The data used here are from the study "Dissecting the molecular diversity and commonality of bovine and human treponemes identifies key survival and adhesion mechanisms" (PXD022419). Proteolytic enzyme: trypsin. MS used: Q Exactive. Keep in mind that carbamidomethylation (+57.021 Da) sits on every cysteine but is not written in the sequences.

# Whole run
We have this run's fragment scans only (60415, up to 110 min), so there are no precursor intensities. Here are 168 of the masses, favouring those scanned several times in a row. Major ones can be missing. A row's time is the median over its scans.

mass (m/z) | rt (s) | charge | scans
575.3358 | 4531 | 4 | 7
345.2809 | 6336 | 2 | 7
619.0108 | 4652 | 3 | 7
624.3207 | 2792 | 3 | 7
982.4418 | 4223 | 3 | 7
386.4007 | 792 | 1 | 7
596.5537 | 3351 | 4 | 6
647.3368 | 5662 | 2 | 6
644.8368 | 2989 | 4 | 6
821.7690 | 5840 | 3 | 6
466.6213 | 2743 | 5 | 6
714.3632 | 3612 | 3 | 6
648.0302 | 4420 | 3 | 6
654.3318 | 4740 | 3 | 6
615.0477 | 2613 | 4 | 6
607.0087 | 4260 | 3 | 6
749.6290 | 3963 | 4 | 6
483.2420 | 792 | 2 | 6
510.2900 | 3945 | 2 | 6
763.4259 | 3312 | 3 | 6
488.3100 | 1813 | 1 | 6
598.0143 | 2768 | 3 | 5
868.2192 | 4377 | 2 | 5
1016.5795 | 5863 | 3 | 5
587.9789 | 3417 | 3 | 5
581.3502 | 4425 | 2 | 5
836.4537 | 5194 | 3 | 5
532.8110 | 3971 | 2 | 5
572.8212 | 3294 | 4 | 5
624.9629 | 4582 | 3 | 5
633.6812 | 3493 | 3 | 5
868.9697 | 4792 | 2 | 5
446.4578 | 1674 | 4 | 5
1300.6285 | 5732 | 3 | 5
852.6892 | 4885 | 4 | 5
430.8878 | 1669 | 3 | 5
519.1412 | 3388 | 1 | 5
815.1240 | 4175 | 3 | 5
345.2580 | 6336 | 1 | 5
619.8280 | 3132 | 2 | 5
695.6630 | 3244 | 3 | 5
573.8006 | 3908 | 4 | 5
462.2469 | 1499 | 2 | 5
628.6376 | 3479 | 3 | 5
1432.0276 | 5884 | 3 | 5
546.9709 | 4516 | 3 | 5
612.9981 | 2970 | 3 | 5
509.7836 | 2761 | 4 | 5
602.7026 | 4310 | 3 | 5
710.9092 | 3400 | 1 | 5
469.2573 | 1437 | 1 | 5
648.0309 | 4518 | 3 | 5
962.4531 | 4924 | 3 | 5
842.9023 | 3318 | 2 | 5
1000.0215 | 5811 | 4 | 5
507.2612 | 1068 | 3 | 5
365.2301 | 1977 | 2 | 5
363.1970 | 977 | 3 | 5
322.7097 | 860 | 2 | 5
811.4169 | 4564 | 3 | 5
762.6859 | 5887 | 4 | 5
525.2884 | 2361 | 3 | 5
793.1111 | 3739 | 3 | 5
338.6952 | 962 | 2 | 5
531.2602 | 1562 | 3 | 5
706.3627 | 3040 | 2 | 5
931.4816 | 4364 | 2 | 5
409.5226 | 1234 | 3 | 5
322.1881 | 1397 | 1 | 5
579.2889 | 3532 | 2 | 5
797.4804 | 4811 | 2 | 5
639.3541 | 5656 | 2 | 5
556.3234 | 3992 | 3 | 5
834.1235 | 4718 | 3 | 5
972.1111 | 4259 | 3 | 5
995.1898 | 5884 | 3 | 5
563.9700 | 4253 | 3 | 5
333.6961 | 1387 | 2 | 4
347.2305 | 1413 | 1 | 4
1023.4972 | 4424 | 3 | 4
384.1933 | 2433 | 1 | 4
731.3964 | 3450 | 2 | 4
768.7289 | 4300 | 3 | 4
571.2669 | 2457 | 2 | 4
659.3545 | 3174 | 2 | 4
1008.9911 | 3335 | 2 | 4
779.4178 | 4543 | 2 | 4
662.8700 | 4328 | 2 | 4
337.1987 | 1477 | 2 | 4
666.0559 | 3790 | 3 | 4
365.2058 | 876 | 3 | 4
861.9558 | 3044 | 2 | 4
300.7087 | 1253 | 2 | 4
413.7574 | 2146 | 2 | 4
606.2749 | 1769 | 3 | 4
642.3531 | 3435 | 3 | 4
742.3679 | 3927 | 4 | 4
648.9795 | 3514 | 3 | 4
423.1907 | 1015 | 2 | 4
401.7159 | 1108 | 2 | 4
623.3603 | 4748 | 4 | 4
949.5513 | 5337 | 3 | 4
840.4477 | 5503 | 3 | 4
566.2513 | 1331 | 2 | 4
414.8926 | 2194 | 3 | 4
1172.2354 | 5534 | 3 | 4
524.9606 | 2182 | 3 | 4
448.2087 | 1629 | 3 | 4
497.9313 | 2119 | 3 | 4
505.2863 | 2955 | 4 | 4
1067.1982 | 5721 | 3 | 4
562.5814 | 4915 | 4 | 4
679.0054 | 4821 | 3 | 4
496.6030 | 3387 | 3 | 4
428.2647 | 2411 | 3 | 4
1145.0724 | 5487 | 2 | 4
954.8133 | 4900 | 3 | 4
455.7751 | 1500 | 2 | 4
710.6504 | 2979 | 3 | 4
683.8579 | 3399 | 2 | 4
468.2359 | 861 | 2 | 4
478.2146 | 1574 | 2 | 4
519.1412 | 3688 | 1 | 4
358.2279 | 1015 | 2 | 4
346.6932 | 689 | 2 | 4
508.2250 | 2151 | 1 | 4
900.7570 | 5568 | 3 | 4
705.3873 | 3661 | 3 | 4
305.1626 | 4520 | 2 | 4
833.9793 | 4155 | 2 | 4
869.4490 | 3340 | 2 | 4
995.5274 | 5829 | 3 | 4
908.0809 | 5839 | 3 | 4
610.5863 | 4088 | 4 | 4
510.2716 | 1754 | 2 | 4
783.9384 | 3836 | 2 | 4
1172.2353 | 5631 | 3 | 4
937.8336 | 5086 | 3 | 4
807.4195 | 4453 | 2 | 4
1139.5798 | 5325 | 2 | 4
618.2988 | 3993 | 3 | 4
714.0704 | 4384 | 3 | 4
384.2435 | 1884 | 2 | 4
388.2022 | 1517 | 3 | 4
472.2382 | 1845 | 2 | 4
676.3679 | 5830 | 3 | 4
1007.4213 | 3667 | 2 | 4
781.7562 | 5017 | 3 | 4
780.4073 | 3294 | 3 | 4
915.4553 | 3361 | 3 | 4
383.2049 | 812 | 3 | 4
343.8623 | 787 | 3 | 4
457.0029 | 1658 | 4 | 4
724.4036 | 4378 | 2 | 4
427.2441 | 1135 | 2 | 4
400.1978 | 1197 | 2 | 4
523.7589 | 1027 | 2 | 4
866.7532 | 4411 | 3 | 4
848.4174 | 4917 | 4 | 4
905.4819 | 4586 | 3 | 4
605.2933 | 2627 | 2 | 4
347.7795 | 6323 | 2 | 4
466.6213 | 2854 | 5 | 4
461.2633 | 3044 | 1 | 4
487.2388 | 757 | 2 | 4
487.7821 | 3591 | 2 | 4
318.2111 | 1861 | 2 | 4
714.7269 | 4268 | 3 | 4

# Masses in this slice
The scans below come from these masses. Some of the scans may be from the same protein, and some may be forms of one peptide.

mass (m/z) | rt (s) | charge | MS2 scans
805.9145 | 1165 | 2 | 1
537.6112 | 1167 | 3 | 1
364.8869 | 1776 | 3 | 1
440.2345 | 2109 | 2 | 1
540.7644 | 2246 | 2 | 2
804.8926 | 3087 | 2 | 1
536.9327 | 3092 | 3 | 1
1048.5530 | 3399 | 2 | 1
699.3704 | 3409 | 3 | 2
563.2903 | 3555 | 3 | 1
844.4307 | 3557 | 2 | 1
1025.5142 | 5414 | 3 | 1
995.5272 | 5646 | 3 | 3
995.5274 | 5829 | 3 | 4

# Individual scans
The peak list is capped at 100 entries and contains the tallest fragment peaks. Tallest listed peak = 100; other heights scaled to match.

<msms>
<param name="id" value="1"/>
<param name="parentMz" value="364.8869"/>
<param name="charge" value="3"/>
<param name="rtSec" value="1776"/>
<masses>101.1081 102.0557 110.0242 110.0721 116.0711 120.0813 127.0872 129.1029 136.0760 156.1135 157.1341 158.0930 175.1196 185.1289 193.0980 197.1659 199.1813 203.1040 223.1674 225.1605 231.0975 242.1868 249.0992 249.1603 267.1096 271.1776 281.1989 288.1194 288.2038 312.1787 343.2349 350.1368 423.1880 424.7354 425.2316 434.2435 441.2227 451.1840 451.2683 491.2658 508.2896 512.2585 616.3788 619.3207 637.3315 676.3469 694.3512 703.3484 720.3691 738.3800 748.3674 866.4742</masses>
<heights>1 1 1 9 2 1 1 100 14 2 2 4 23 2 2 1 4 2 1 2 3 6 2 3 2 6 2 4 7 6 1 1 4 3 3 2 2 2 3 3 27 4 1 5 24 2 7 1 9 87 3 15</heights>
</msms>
Labelled peaks:
  175.1196 y1
  288.2038 y2
  451.2683 y3
  508.2896 y4
  637.3315 y5
  738.3800 y6
  866.4742 y7
  158.0930 y1-NH3
  271.1776 y2-NH3
  434.2435 y3-NH3
  491.2658 y4-NH3
  619.3207 y5-H2O
  720.3691 y6-H2O
  424.7354 y7-H2O++
  425.2316 y7-NH3++
  199.1813 a2
  203.1040 internal TE-CO
  231.0975 internal TE
  242.1868 internal LK
  288.1194 internal TEG
  343.2349 internal LKT
  350.1368 internal EGY
  451.1840 internal TEGY
  101.1081 imm. K
  102.0557 imm. E
  136.0760 imm. Y
Putative IDs:
1. ILKTEGYIR (high)
Source protein: Small ribosomal subunit protein uS8 (rpsH, A0A0B7GXN3, Treponema phagedenis)

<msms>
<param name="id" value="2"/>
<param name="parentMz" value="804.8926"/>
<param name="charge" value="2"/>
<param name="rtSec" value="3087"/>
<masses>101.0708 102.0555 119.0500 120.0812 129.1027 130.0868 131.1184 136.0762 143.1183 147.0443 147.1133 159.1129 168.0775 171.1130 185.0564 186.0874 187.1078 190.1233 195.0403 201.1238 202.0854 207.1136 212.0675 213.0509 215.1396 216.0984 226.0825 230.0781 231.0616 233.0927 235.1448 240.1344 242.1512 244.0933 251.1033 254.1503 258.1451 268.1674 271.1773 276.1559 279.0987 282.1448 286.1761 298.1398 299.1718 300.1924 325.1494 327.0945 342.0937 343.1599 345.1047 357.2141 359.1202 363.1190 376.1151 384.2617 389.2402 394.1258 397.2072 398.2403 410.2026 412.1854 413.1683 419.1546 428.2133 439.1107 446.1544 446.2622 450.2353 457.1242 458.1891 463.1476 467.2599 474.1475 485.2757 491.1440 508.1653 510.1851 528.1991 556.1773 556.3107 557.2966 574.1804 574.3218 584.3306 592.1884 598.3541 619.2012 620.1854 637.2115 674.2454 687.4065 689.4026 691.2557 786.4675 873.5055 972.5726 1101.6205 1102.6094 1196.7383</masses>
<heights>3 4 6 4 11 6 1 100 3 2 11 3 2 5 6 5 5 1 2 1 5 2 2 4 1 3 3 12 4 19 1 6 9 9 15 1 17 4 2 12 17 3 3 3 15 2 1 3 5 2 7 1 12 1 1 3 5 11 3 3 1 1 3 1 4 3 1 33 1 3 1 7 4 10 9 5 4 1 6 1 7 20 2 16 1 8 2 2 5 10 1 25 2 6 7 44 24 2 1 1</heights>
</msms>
Labelled peaks:
  147.1133 y1
  276.1559 y2
  389.2402 y3
  446.2622 y4
  574.3218 y5
  687.4065 y6
  786.4675 y7
  873.5055 y8
  972.5726 y9
  1101.6205 y10
  279.0987 b2
  394.1258 b3
  508.1653 b4
  637.2115 b5
  129.1027 y1-H2O
  130.0868 y1-NH3
  258.1451 y2-H2O
  556.3107 y5-H2O
  557.2966 y5-NH3
  376.1151 b3-H2O
  491.1440 b4-NH3
  619.2012 b5-H2O
  620.1854 b5-NH3
  251.1033 a2
  143.1183 internal GI-CO
  159.1129 internal VS-CO
  171.1130 internal GI
  186.0874 internal QG
  187.1078 internal VS
  216.0984 internal NE-CO
  226.0825 internal NE-H2O
  230.0781 internal DN
  231.0616 internal DD
  242.1512 internal IQ
  244.0933 internal NE
  268.1674 internal VSV-H2O
  286.1761 internal VSV
  299.1718 internal IQG
  300.1924 internal SVI
  325.1494 internal NEV-H2O
  343.1599 internal NEV
  345.1047 internal DDN
  359.1202 internal DNE
  398.2403 internal VIQG
  428.2133 internal QGIE
  458.1891 internal DNEV
  474.1475 internal DDNE
  101.0708 imm. Q
  102.0555 imm. E
  136.0762 imm. Y
Putative IDs:
1. YDDNEVSVIQGIEK (high)
Source protein: Small ribosomal subunit protein uS8 (rpsH, A0A0B7GXN3, Treponema phagedenis)

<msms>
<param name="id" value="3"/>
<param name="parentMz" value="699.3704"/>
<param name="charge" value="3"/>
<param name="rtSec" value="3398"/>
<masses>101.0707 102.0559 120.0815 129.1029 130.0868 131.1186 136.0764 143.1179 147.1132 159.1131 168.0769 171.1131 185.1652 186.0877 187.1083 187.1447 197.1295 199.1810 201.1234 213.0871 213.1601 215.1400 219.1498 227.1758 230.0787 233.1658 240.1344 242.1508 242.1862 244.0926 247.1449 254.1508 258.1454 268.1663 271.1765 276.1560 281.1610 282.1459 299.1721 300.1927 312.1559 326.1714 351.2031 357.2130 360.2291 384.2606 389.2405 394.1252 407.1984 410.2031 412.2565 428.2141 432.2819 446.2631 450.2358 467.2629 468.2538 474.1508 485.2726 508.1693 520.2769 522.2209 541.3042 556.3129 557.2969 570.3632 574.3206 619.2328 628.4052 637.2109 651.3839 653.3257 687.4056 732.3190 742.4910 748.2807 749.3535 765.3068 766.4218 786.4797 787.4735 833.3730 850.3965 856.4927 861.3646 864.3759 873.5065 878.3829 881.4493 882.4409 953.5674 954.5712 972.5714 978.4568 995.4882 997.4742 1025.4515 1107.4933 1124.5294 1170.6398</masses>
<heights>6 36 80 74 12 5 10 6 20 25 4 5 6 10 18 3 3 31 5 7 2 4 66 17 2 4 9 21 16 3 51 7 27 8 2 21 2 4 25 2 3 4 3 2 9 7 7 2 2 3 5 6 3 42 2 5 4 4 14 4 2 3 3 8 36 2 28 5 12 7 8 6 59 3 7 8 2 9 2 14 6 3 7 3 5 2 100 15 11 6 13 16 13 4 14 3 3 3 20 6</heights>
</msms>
Compared with scan 2, this peptide measures about 487.32 Da heavier. Recurring here: that scan's y2, y3, y4, y5, y6, y7, y8 and y9. Shifted by that mass: that scan's b2 to 766.4218 (b6 here), b3 to 881.4493 (b7 here), b4 to 995.4882 (b8 here), b5 to 1124.5294 (b9 here).
Labelled peaks:
  147.1132 y1
  276.1560 y2
  389.2405 y3
  446.2631 y4
  574.3206 y5
  687.4056 y6
  786.4797 y7
  873.5065 y8
  972.5714 y9
  247.1449 b2
  360.2291 b3
  651.3839 b5
  766.4218 b6
  881.4493 b7
  995.4882 b8
  1124.5294 b9
  129.1029 y1-H2O
  130.0868 y1-NH3
  258.1454 y2-H2O
  556.3129 y5-H2O
  557.2969 y5-NH3
  954.5712 y9-H2O
  978.4568 b8-NH3
  1107.4933 b9-NH3
  219.1498 a2
  143.1179 internal GI-CO
  159.1131 internal VS-CO
  171.1131 internal GI
  185.1652 internal VI-CO
  186.0877 internal QG
  187.1083 internal VS
  213.1601 internal VI
  230.0787 internal DN
  242.1508 internal IQ
  242.1862 internal LK
  244.0926 internal NE
  299.1721 internal IQG
  300.1927 internal SVI
  394.1252 internal YDD
  412.2565 internal IQGI
  428.2141 internal QGIE
  474.1508 internal DDNE
  508.1693 internal YDDN
  520.2769 internal LKYD
  522.2209 internal KYDD
  101.0707 imm. Q
  102.0559 imm. E
  120.0815 imm. F
  136.0764 imm. Y
Putative IDs:
1. VFLKYDDNEVSVIQGIEK (high)
Source protein: Small ribosomal subunit protein uS8 (rpsH, A0A0B7GXN3, Treponema phagedenis)

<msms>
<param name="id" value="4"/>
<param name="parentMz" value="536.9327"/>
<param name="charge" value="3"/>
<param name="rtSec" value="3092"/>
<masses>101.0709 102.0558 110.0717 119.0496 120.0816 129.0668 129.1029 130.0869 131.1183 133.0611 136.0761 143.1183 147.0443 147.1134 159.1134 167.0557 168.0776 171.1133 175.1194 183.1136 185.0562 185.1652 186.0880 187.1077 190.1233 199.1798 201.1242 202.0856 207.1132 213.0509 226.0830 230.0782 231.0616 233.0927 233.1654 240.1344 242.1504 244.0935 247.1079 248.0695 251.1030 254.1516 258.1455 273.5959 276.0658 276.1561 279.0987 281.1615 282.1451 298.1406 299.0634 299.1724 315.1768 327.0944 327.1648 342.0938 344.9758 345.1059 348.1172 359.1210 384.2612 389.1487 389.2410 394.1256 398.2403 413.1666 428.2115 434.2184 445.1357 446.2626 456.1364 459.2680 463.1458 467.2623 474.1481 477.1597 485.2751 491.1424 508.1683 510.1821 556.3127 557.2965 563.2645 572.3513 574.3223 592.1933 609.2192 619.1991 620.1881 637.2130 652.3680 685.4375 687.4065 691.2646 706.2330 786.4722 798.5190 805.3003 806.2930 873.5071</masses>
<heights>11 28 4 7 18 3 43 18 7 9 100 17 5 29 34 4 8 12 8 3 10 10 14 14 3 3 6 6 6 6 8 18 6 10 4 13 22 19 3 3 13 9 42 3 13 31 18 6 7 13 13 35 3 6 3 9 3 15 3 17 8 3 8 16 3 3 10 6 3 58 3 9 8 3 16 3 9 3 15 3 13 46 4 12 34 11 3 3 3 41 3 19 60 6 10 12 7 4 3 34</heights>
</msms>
The same neutral mass as scan 2, at another charge and at about the same time. The peaks in common include scan 2's y1, y2, y3, y4, y5, y6, y7 and y8.
Labelled peaks:
  147.1134 y1
  276.1561 y2
  389.2410 y3
  446.2626 y4
  574.3223 y5
  687.4065 y6
  786.4722 y7
  873.5071 y8
  279.0987 b2
  394.1256 b3
  508.1683 b4
  637.2130 b5
  129.1029 y1-H2O
  130.0869 y1-NH3
  258.1455 y2-H2O
  556.3127 y5-H2O
  557.2965 y5-NH3
  491.1424 b4-NH3
  619.1991 b5-H2O
  620.1881 b5-NH3
  805.3003 b7-H2O
  806.2930 b7-NH3
  251.1030 a2
  609.2192 a5
  143.1183 internal GI-CO
  159.1134 internal VS-CO
  171.1133 internal GI
  186.0880 internal QG
  187.1077 internal VS
  226.0830 internal NE-H2O
  230.0782 internal DN
  231.0616 internal DD
  242.1504 internal IQ
  244.0935 internal NE
  299.1724 internal IQG
  345.1059 internal DDN
  359.1210 internal DNE
  398.2403 internal VIQG
  474.1481 internal DDNE
  101.0709 imm. Q
  102.0558 imm. E
  136.0761 imm. Y
Putative IDs:
1. YDDNEVSVIQGIEK (high)
Source protein: Small ribosomal subunit protein uS8 (rpsH, A0A0B7GXN3, Treponema phagedenis)

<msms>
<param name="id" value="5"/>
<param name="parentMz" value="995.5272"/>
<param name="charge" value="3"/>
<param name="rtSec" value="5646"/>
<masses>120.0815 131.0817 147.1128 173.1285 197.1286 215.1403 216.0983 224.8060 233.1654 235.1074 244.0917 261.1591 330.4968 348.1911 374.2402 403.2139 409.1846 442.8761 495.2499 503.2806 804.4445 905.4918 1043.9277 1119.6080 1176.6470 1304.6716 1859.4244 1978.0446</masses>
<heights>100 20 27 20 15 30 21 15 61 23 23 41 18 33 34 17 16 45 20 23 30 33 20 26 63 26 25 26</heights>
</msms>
Labelled peaks:
  147.1128 y1
  374.2402 y3
  503.2806 y4
  804.4445 y7
  905.4918 y8
  1176.6470 y11
  261.1591 b2
  348.1911 b3
  233.1654 a2
  197.1286 internal LT-H2O
  215.1403 internal LT
  216.0983 internal SAG
  235.1074 internal FS
  244.0917 internal EN
  120.0815 imm. F
Putative IDs:
1. LFSFLEGGEVELTVSAGAGTITSTLENLK as its M+1 isotope (fairly high)
Source protein: Rubrerythrin (rbr, A0A0B7GXI4, Treponema phagedenis)

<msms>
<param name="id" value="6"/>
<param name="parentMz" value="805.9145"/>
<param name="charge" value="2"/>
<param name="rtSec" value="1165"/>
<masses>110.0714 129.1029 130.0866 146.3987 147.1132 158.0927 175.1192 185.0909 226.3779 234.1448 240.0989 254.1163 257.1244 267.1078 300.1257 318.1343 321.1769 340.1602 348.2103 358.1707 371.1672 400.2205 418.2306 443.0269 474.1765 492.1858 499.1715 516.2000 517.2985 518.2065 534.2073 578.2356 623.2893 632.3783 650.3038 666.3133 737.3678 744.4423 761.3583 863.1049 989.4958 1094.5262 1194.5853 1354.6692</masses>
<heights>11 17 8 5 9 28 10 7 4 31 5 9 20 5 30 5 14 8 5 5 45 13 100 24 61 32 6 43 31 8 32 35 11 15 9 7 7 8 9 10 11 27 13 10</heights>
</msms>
Labelled peaks:
  147.1132 y1
  234.1448 y2
  321.1769 y3
  418.2306 y4
  517.2985 y5
  257.1244 b3
  358.1707 b4
  623.2893 b7
  1094.5262 b11
  129.1029 y1-H2O
  130.0866 y1-NH3
  400.2205 y4-H2O
  240.0989 b3-NH3
  340.1602 b4-H2O
  158.0927 a2
  185.0909 internal PS
  267.1078 internal HE
  110.0714 imm. H
Putative IDs:
1. NAATAGHEKVDVPSSK (high)
Source protein: Small ribosomal subunit protein uS8 (rpsH, A0A0B7GXN3, Treponema phagedenis)

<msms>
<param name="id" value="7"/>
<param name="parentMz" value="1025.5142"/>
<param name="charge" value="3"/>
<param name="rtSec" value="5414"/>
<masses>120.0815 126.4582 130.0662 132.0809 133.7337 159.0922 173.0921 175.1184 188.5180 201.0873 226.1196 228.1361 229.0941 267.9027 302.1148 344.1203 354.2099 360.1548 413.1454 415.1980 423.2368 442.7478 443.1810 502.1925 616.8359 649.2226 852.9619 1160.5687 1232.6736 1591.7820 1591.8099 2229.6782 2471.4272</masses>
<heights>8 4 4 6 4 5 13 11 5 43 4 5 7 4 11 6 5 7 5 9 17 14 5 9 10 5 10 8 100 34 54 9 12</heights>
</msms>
Labelled peaks:
  175.1184 y1
  423.2368 y3
  1232.6736 y10
  616.8359 y10++
  1591.8099 y13
  852.9619 y14++
  201.0873 b2
  173.0921 a2
  226.1196 internal PQ
  228.1361 internal IN
  229.0941 internal NN
  302.1148 internal WD
  344.1203 internal NND
  360.1548 internal PFD
  415.1980 internal WDL
  502.1925 internal AEWD
  120.0815 imm. F
  159.0922 imm. W
Putative IDs:
1. AEINNDVAEWDLIPFDPQKLVEDFTR (low)
Source protein: Methyltransferase (FUT82_07570, A0A0B7H050, Treponema phagedenis), if the peptide is right

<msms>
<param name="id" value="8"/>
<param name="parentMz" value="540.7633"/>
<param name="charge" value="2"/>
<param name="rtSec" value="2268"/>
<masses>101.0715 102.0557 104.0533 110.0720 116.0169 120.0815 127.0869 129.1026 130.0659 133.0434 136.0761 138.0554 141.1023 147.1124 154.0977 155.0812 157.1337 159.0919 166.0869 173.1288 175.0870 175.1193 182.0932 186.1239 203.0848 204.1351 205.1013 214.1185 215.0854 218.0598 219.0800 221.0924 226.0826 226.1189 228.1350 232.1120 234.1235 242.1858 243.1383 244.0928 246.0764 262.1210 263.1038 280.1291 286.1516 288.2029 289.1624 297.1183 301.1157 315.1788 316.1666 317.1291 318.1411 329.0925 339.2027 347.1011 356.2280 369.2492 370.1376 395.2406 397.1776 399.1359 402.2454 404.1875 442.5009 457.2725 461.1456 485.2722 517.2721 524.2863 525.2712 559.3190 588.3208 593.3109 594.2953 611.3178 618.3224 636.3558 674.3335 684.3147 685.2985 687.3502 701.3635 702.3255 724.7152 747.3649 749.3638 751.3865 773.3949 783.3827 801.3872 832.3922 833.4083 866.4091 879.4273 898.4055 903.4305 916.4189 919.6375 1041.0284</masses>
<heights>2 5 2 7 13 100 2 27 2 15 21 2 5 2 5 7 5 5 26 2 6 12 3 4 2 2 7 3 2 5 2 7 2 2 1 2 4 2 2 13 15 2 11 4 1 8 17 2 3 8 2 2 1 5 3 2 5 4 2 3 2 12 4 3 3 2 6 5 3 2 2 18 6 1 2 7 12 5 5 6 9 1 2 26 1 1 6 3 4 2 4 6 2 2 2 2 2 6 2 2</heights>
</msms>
Labelled peaks:
  166.0869 y1
  280.1291 y2
  242.1858 b2
  356.2280 b3
  485.2722 b4
  243.1383 b4++
  702.3255 b6
  801.3872 b7
  263.1038 y2-NH3
  339.2027 b3-NH3
  524.2863 b5-H2O
  525.2712 b5-NH3
  684.3147 b6-H2O
  685.2985 b6-NH3
  783.3827 b7-H2O
  898.4055 b8-NH3
  773.3949 a7
  301.1157 internal NEG
  317.1291 internal GCV
  329.0925 internal EGC-H2O
  347.1011 internal EGC
  461.1456 internal NEGC
  102.0557 imm. E
  120.0815 imm. F
  133.0434 imm. C(cam)
Putative IDs:
1. KLNEGCVNF (high)
Source protein: Methyltransferase (FUT82_07570, A0A0B7H050, Treponema phagedenis)
Probably co-isolated: ESDYWVQR, charge 2, m/z 541.75; its peaks: y1 175.1193, y3 402.2454, y4 588.3208, y5 751.3865, y6 866.4091

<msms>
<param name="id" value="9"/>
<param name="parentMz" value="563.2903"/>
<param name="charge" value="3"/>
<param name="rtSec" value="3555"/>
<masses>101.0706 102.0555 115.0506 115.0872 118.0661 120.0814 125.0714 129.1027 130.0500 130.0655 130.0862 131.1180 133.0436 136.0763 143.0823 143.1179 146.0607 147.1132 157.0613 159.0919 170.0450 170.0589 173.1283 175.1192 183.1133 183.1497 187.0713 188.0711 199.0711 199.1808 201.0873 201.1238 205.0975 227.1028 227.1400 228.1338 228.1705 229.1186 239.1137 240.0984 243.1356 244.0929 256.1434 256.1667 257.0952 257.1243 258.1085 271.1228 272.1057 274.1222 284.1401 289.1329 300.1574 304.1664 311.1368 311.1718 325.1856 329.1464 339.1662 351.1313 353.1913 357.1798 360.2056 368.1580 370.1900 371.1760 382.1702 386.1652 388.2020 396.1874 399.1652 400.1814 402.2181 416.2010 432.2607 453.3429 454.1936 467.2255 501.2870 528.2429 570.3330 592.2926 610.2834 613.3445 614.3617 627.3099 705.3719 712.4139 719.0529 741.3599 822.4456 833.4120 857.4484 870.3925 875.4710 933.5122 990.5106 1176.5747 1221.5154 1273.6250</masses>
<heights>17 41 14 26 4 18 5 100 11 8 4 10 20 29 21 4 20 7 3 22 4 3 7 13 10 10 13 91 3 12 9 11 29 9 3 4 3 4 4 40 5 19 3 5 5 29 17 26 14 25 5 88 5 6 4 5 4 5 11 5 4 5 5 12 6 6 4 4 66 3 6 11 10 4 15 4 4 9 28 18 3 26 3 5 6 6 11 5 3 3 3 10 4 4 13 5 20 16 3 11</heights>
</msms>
Labelled peaks:
  205.0975 y1
  304.1664 y2
  432.2607 y3
  592.2926 y4
  705.3719 y5
  353.1913 y5++
  143.0823 b2
  400.1814 b4
  528.2429 b5
  627.3099 b6
  741.3599 b8
  870.3925 b9
  125.0714 b2-H2O
  382.1702 b4-H2O
  610.2834 b6-NH3
  115.0872 a2
  101.0706 imm. Q
  102.0555 imm. E
  133.0436 imm. C(cam)
  159.0919 imm. W
Putative IDs:
1. AAEQQVGGELICKVW (high)
Source protein: Small ribosomal subunit protein uS8 (rpsH, A0A0B7GXN3, Treponema phagedenis)

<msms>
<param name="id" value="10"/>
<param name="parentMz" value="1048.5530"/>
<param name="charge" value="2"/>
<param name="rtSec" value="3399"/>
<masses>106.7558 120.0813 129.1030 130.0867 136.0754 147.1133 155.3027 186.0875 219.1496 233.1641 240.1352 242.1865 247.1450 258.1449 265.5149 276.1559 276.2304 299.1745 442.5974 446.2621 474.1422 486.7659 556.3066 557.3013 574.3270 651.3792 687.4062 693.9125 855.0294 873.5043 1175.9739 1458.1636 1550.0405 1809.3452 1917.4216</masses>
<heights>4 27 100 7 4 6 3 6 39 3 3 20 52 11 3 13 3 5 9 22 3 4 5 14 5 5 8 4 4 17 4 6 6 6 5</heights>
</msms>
The same neutral mass as scan 3, at another charge and at about the same time. The peaks in common include scan 3's b2, y1, y2, y4, y5, y6 and y8.
Labelled peaks:
  147.1133 y1
  276.1559 y2
  446.2621 y4
  574.3270 y5
  687.4062 y6
  873.5043 y8
  247.1450 b2
  129.1030 y1-H2O
  130.0867 y1-NH3
  258.1449 y2-H2O
  556.3066 y5-H2O
  219.1496 a2
  186.0875 internal QG
  242.1865 internal LK
  299.1745 internal IQG
  120.0813 imm. F
  136.0754 imm. Y
Putative IDs:
1. VFLKYDDNEVSVIQGIEK (fairly high)
Source protein: Small ribosomal subunit protein uS8 (rpsH, A0A0B7GXN3, Treponema phagedenis)

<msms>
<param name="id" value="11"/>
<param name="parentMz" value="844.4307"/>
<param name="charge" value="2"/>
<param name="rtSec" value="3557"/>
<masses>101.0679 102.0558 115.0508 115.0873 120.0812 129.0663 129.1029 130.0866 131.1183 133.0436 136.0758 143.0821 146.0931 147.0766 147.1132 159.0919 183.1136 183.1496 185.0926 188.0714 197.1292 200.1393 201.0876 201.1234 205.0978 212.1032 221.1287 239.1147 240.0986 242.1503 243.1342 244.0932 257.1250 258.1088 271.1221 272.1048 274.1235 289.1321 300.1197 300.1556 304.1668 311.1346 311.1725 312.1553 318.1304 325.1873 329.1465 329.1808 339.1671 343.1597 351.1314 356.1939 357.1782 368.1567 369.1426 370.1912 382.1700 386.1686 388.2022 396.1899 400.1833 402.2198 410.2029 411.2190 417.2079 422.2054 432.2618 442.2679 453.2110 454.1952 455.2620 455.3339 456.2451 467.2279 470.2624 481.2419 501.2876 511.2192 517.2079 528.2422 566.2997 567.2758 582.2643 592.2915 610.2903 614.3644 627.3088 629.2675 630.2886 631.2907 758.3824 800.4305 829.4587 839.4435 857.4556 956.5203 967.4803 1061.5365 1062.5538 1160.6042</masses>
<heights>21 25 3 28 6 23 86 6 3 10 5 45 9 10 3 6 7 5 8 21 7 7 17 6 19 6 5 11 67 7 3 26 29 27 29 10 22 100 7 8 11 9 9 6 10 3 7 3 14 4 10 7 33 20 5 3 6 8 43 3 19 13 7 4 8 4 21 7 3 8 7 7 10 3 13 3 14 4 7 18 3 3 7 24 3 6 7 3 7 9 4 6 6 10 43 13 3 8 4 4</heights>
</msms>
The same neutral mass as scan 9, in a different charge state and at about the same time. Shared peaks include that scan's b2, b4, b5, b6, y1, y2, y3 and y4.
Labelled peaks:
  205.0978 y1
  304.1668 y2
  432.2618 y3
  592.2915 y4
  1061.5365 y9
  1160.6042 y10
  143.0821 b2
  400.1833 b4
  528.2422 b5
  627.3088 b6
  382.1700 b4-H2O
  511.2192 b5-NH3
  610.2903 b6-NH3
  115.0873 a2
  102.0558 imm. E
  133.0436 imm. C(cam)
  159.0919 imm. W
Putative IDs:
1. AAEQQVGGELICKVW (high)
Source protein: Small ribosomal subunit protein uS8 (rpsH, A0A0B7GXN3, Treponema phagedenis)

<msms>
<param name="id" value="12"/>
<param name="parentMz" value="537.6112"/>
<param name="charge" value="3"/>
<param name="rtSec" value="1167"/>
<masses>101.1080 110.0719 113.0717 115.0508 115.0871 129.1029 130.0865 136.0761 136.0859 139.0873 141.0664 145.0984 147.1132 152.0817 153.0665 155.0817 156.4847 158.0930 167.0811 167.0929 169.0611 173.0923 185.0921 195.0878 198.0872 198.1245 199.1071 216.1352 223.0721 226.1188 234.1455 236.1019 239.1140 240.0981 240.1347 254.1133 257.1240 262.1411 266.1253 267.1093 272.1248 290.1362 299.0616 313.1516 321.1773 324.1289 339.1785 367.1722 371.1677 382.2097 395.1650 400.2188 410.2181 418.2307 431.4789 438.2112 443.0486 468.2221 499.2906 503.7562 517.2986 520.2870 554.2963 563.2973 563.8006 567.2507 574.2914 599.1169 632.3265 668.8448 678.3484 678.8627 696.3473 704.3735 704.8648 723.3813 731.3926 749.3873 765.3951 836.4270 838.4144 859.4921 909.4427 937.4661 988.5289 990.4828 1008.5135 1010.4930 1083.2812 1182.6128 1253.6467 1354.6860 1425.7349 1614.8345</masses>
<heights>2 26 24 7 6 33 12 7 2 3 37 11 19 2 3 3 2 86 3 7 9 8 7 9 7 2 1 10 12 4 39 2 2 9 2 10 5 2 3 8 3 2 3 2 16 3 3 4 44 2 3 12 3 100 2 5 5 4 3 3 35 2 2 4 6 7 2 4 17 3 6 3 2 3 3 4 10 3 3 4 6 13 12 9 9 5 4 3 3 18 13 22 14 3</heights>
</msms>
Same neutral mass as scan 6, in a different charge state and at about the same time. The peaks in common include that scan's b3, y1, y2, y3, y4 and y5.
Labelled peaks:
  147.1132 y1
  234.1455 y2
  321.1773 y3
  418.2307 y4
  517.2986 y5
  632.3265 y6
  731.3926 y7
  859.4921 y8
  988.5289 y9
  563.2973 y10++
  1182.6128 y11
  1253.6467 y12
  1354.6860 y13
  1425.7349 y14
  257.1240 b3
  129.1029 y1-H2O
  130.0865 y1-NH3
  216.1352 y2-H2O
  400.2188 y4-H2O
  499.2906 y5-H2O
  554.2963 y10-H2O++
  668.8448 y13-H2O++
  704.3735 y14-H2O++
  704.8648 y14-NH3++
  169.0611 b2-NH3
  239.1140 b3-H2O
  240.0981 b3-NH3
  468.2221 b6-H2O
  158.0930 a2
  145.0984 internal AT-CO
  155.0817 internal AT-H2O
  167.0811 internal PS-H2O
  167.0929 internal GH-CO
  173.0923 internal AT
  185.0921 internal PS
  195.0878 internal GH
  254.1133 internal PSS-H2O
  266.1253 internal AGH
  267.1093 internal HE
  272.1248 internal PSS
  324.1289 internal GHE
  367.1722 internal TAGH
  395.1650 internal AGHE
  101.1080 imm. K
  110.0719 imm. H
Putative IDs:
1. NAATAGHEKVDVPSSK (high)
Source protein: Small ribosomal subunit protein uS8 (rpsH, A0A0B7GXN3, Treponema phagedenis)

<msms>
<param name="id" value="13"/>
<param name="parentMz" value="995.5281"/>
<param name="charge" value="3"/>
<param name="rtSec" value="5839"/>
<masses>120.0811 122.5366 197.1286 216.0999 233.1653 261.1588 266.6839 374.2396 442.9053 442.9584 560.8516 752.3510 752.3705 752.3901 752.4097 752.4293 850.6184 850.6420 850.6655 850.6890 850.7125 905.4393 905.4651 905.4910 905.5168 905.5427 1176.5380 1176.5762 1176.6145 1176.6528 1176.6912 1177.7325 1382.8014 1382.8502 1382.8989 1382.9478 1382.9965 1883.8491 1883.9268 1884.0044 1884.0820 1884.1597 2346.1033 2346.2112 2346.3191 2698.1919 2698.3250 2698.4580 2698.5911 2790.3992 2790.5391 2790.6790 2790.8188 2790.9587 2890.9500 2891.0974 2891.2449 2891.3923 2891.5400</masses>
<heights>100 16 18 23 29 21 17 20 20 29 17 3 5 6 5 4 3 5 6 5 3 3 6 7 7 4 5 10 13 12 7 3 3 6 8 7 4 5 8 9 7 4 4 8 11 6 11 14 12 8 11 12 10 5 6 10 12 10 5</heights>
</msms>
Labelled peaks:
  374.2396 y3
  905.4910 y8
  1176.6528 y11
  261.1588 b2
  233.1653 a2
  216.0999 internal SAG
  120.0811 imm. F
Putative IDs:
1. LFSFLEGGEVELTVSAGAGTITSTLENLK as its M+1 isotope (very low)
2. FINGLRYTDAETMEIVQMVLTGKLNK (very low)
Source protein: Rubrerythrin (rbr, A0A0B7GXI4, Treponema phagedenis), if the peptide is right

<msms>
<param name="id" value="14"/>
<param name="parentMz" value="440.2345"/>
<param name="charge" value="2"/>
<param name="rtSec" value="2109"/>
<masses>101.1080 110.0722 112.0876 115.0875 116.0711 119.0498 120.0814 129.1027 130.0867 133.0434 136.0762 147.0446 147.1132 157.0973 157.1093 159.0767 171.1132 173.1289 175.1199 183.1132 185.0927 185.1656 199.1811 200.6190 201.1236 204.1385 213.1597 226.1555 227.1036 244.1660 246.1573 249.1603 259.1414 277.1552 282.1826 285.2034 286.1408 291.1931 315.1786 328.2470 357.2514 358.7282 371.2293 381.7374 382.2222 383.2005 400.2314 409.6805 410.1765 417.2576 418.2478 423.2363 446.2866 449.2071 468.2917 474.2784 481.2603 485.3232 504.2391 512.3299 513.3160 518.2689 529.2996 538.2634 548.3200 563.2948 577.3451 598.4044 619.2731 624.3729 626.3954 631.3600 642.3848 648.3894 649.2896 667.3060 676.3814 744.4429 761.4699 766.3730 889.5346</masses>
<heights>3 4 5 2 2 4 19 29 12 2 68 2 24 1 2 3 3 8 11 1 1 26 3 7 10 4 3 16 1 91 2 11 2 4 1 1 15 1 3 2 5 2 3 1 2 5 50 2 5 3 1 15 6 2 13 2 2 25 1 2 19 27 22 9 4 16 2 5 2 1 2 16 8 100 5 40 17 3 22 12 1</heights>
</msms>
Labelled peaks:
  175.1199 y1
  423.2363 y3
  538.2634 y4
  667.3060 y5
  766.3730 y6
  213.1597 b2
  157.1093 y1-H2O
  259.1414 y2-NH3
  649.2896 y5-H2O
  185.1656 a2
  112.0876 imm. R-NH3
  120.0814 imm. F
Putative IDs:
1. LVEDFTR (fairly high)
Source protein: Methyltransferase (FUT82_07570, A0A0B7H050, Treponema phagedenis)
Probably co-isolated: RKDIYLGDIPK, charge 3, m/z 439.92; its peaks: y1 147.1132, y2 244.1660, b2 285.2034, y3 357.2514, b3 400.2314, b4 513.3160, y5 529.2996, y6 642.3848, b5 676.3814

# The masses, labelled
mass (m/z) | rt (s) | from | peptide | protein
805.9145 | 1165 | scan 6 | NAATAGHEKVDVPSSK | rpsH
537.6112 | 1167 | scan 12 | NAATAGHEKVDVPSSK | rpsH
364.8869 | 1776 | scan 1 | ILKTEGYIR | rpsH
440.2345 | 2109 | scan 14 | LVEDFTR | Methyltransferase (A0A0B7H050)
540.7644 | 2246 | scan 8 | KLNEGCVNF | Methyltransferase (A0A0B7H050)
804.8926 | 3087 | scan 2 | YDDNEVSVIQGIEK | rpsH
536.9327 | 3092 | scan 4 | YDDNEVSVIQGIEK | rpsH
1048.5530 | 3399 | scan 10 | VFLKYDDNEVSVIQGIEK | rpsH
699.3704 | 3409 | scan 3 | VFLKYDDNEVSVIQGIEK | rpsH
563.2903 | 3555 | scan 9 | AAEQQVGGELICKVW | rpsH
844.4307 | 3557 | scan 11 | AAEQQVGGELICKVW | rpsH
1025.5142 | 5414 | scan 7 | AEINNDVAEWDLIPFDPQKLVEDFTR (uncertain) | Methyltransferase (A0A0B7H050), if the peptide is right
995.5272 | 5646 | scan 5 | LFSFLEGGEVELTVSAGAGTITSTLENLK as its M+1 isotope | rbr
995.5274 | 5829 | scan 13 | LFSFLEGGEVELTVSAGAGTITSTLENLK as its M+1 isotope (only a guess) | rbr, if the peptide is right

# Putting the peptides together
- Scans 1, 2, 3, 4, 6, 9, 10, 11 and 12: 5 peptides of Small ribosomal subunit protein uS8 (rpsH, A0A0B7GXN3, Treponema phagedenis). These scans cover residues 16-31, 39-47, 62-79 and 118-132 of its 132 residues.
- Scans 8 and 14: 2 peptides of Methyltransferase (FUT82_07570, A0A0B7H050, Treponema phagedenis). These scans cover residues 73-79 and 244-252 of its 252 residues. Scan 7 may belong here too.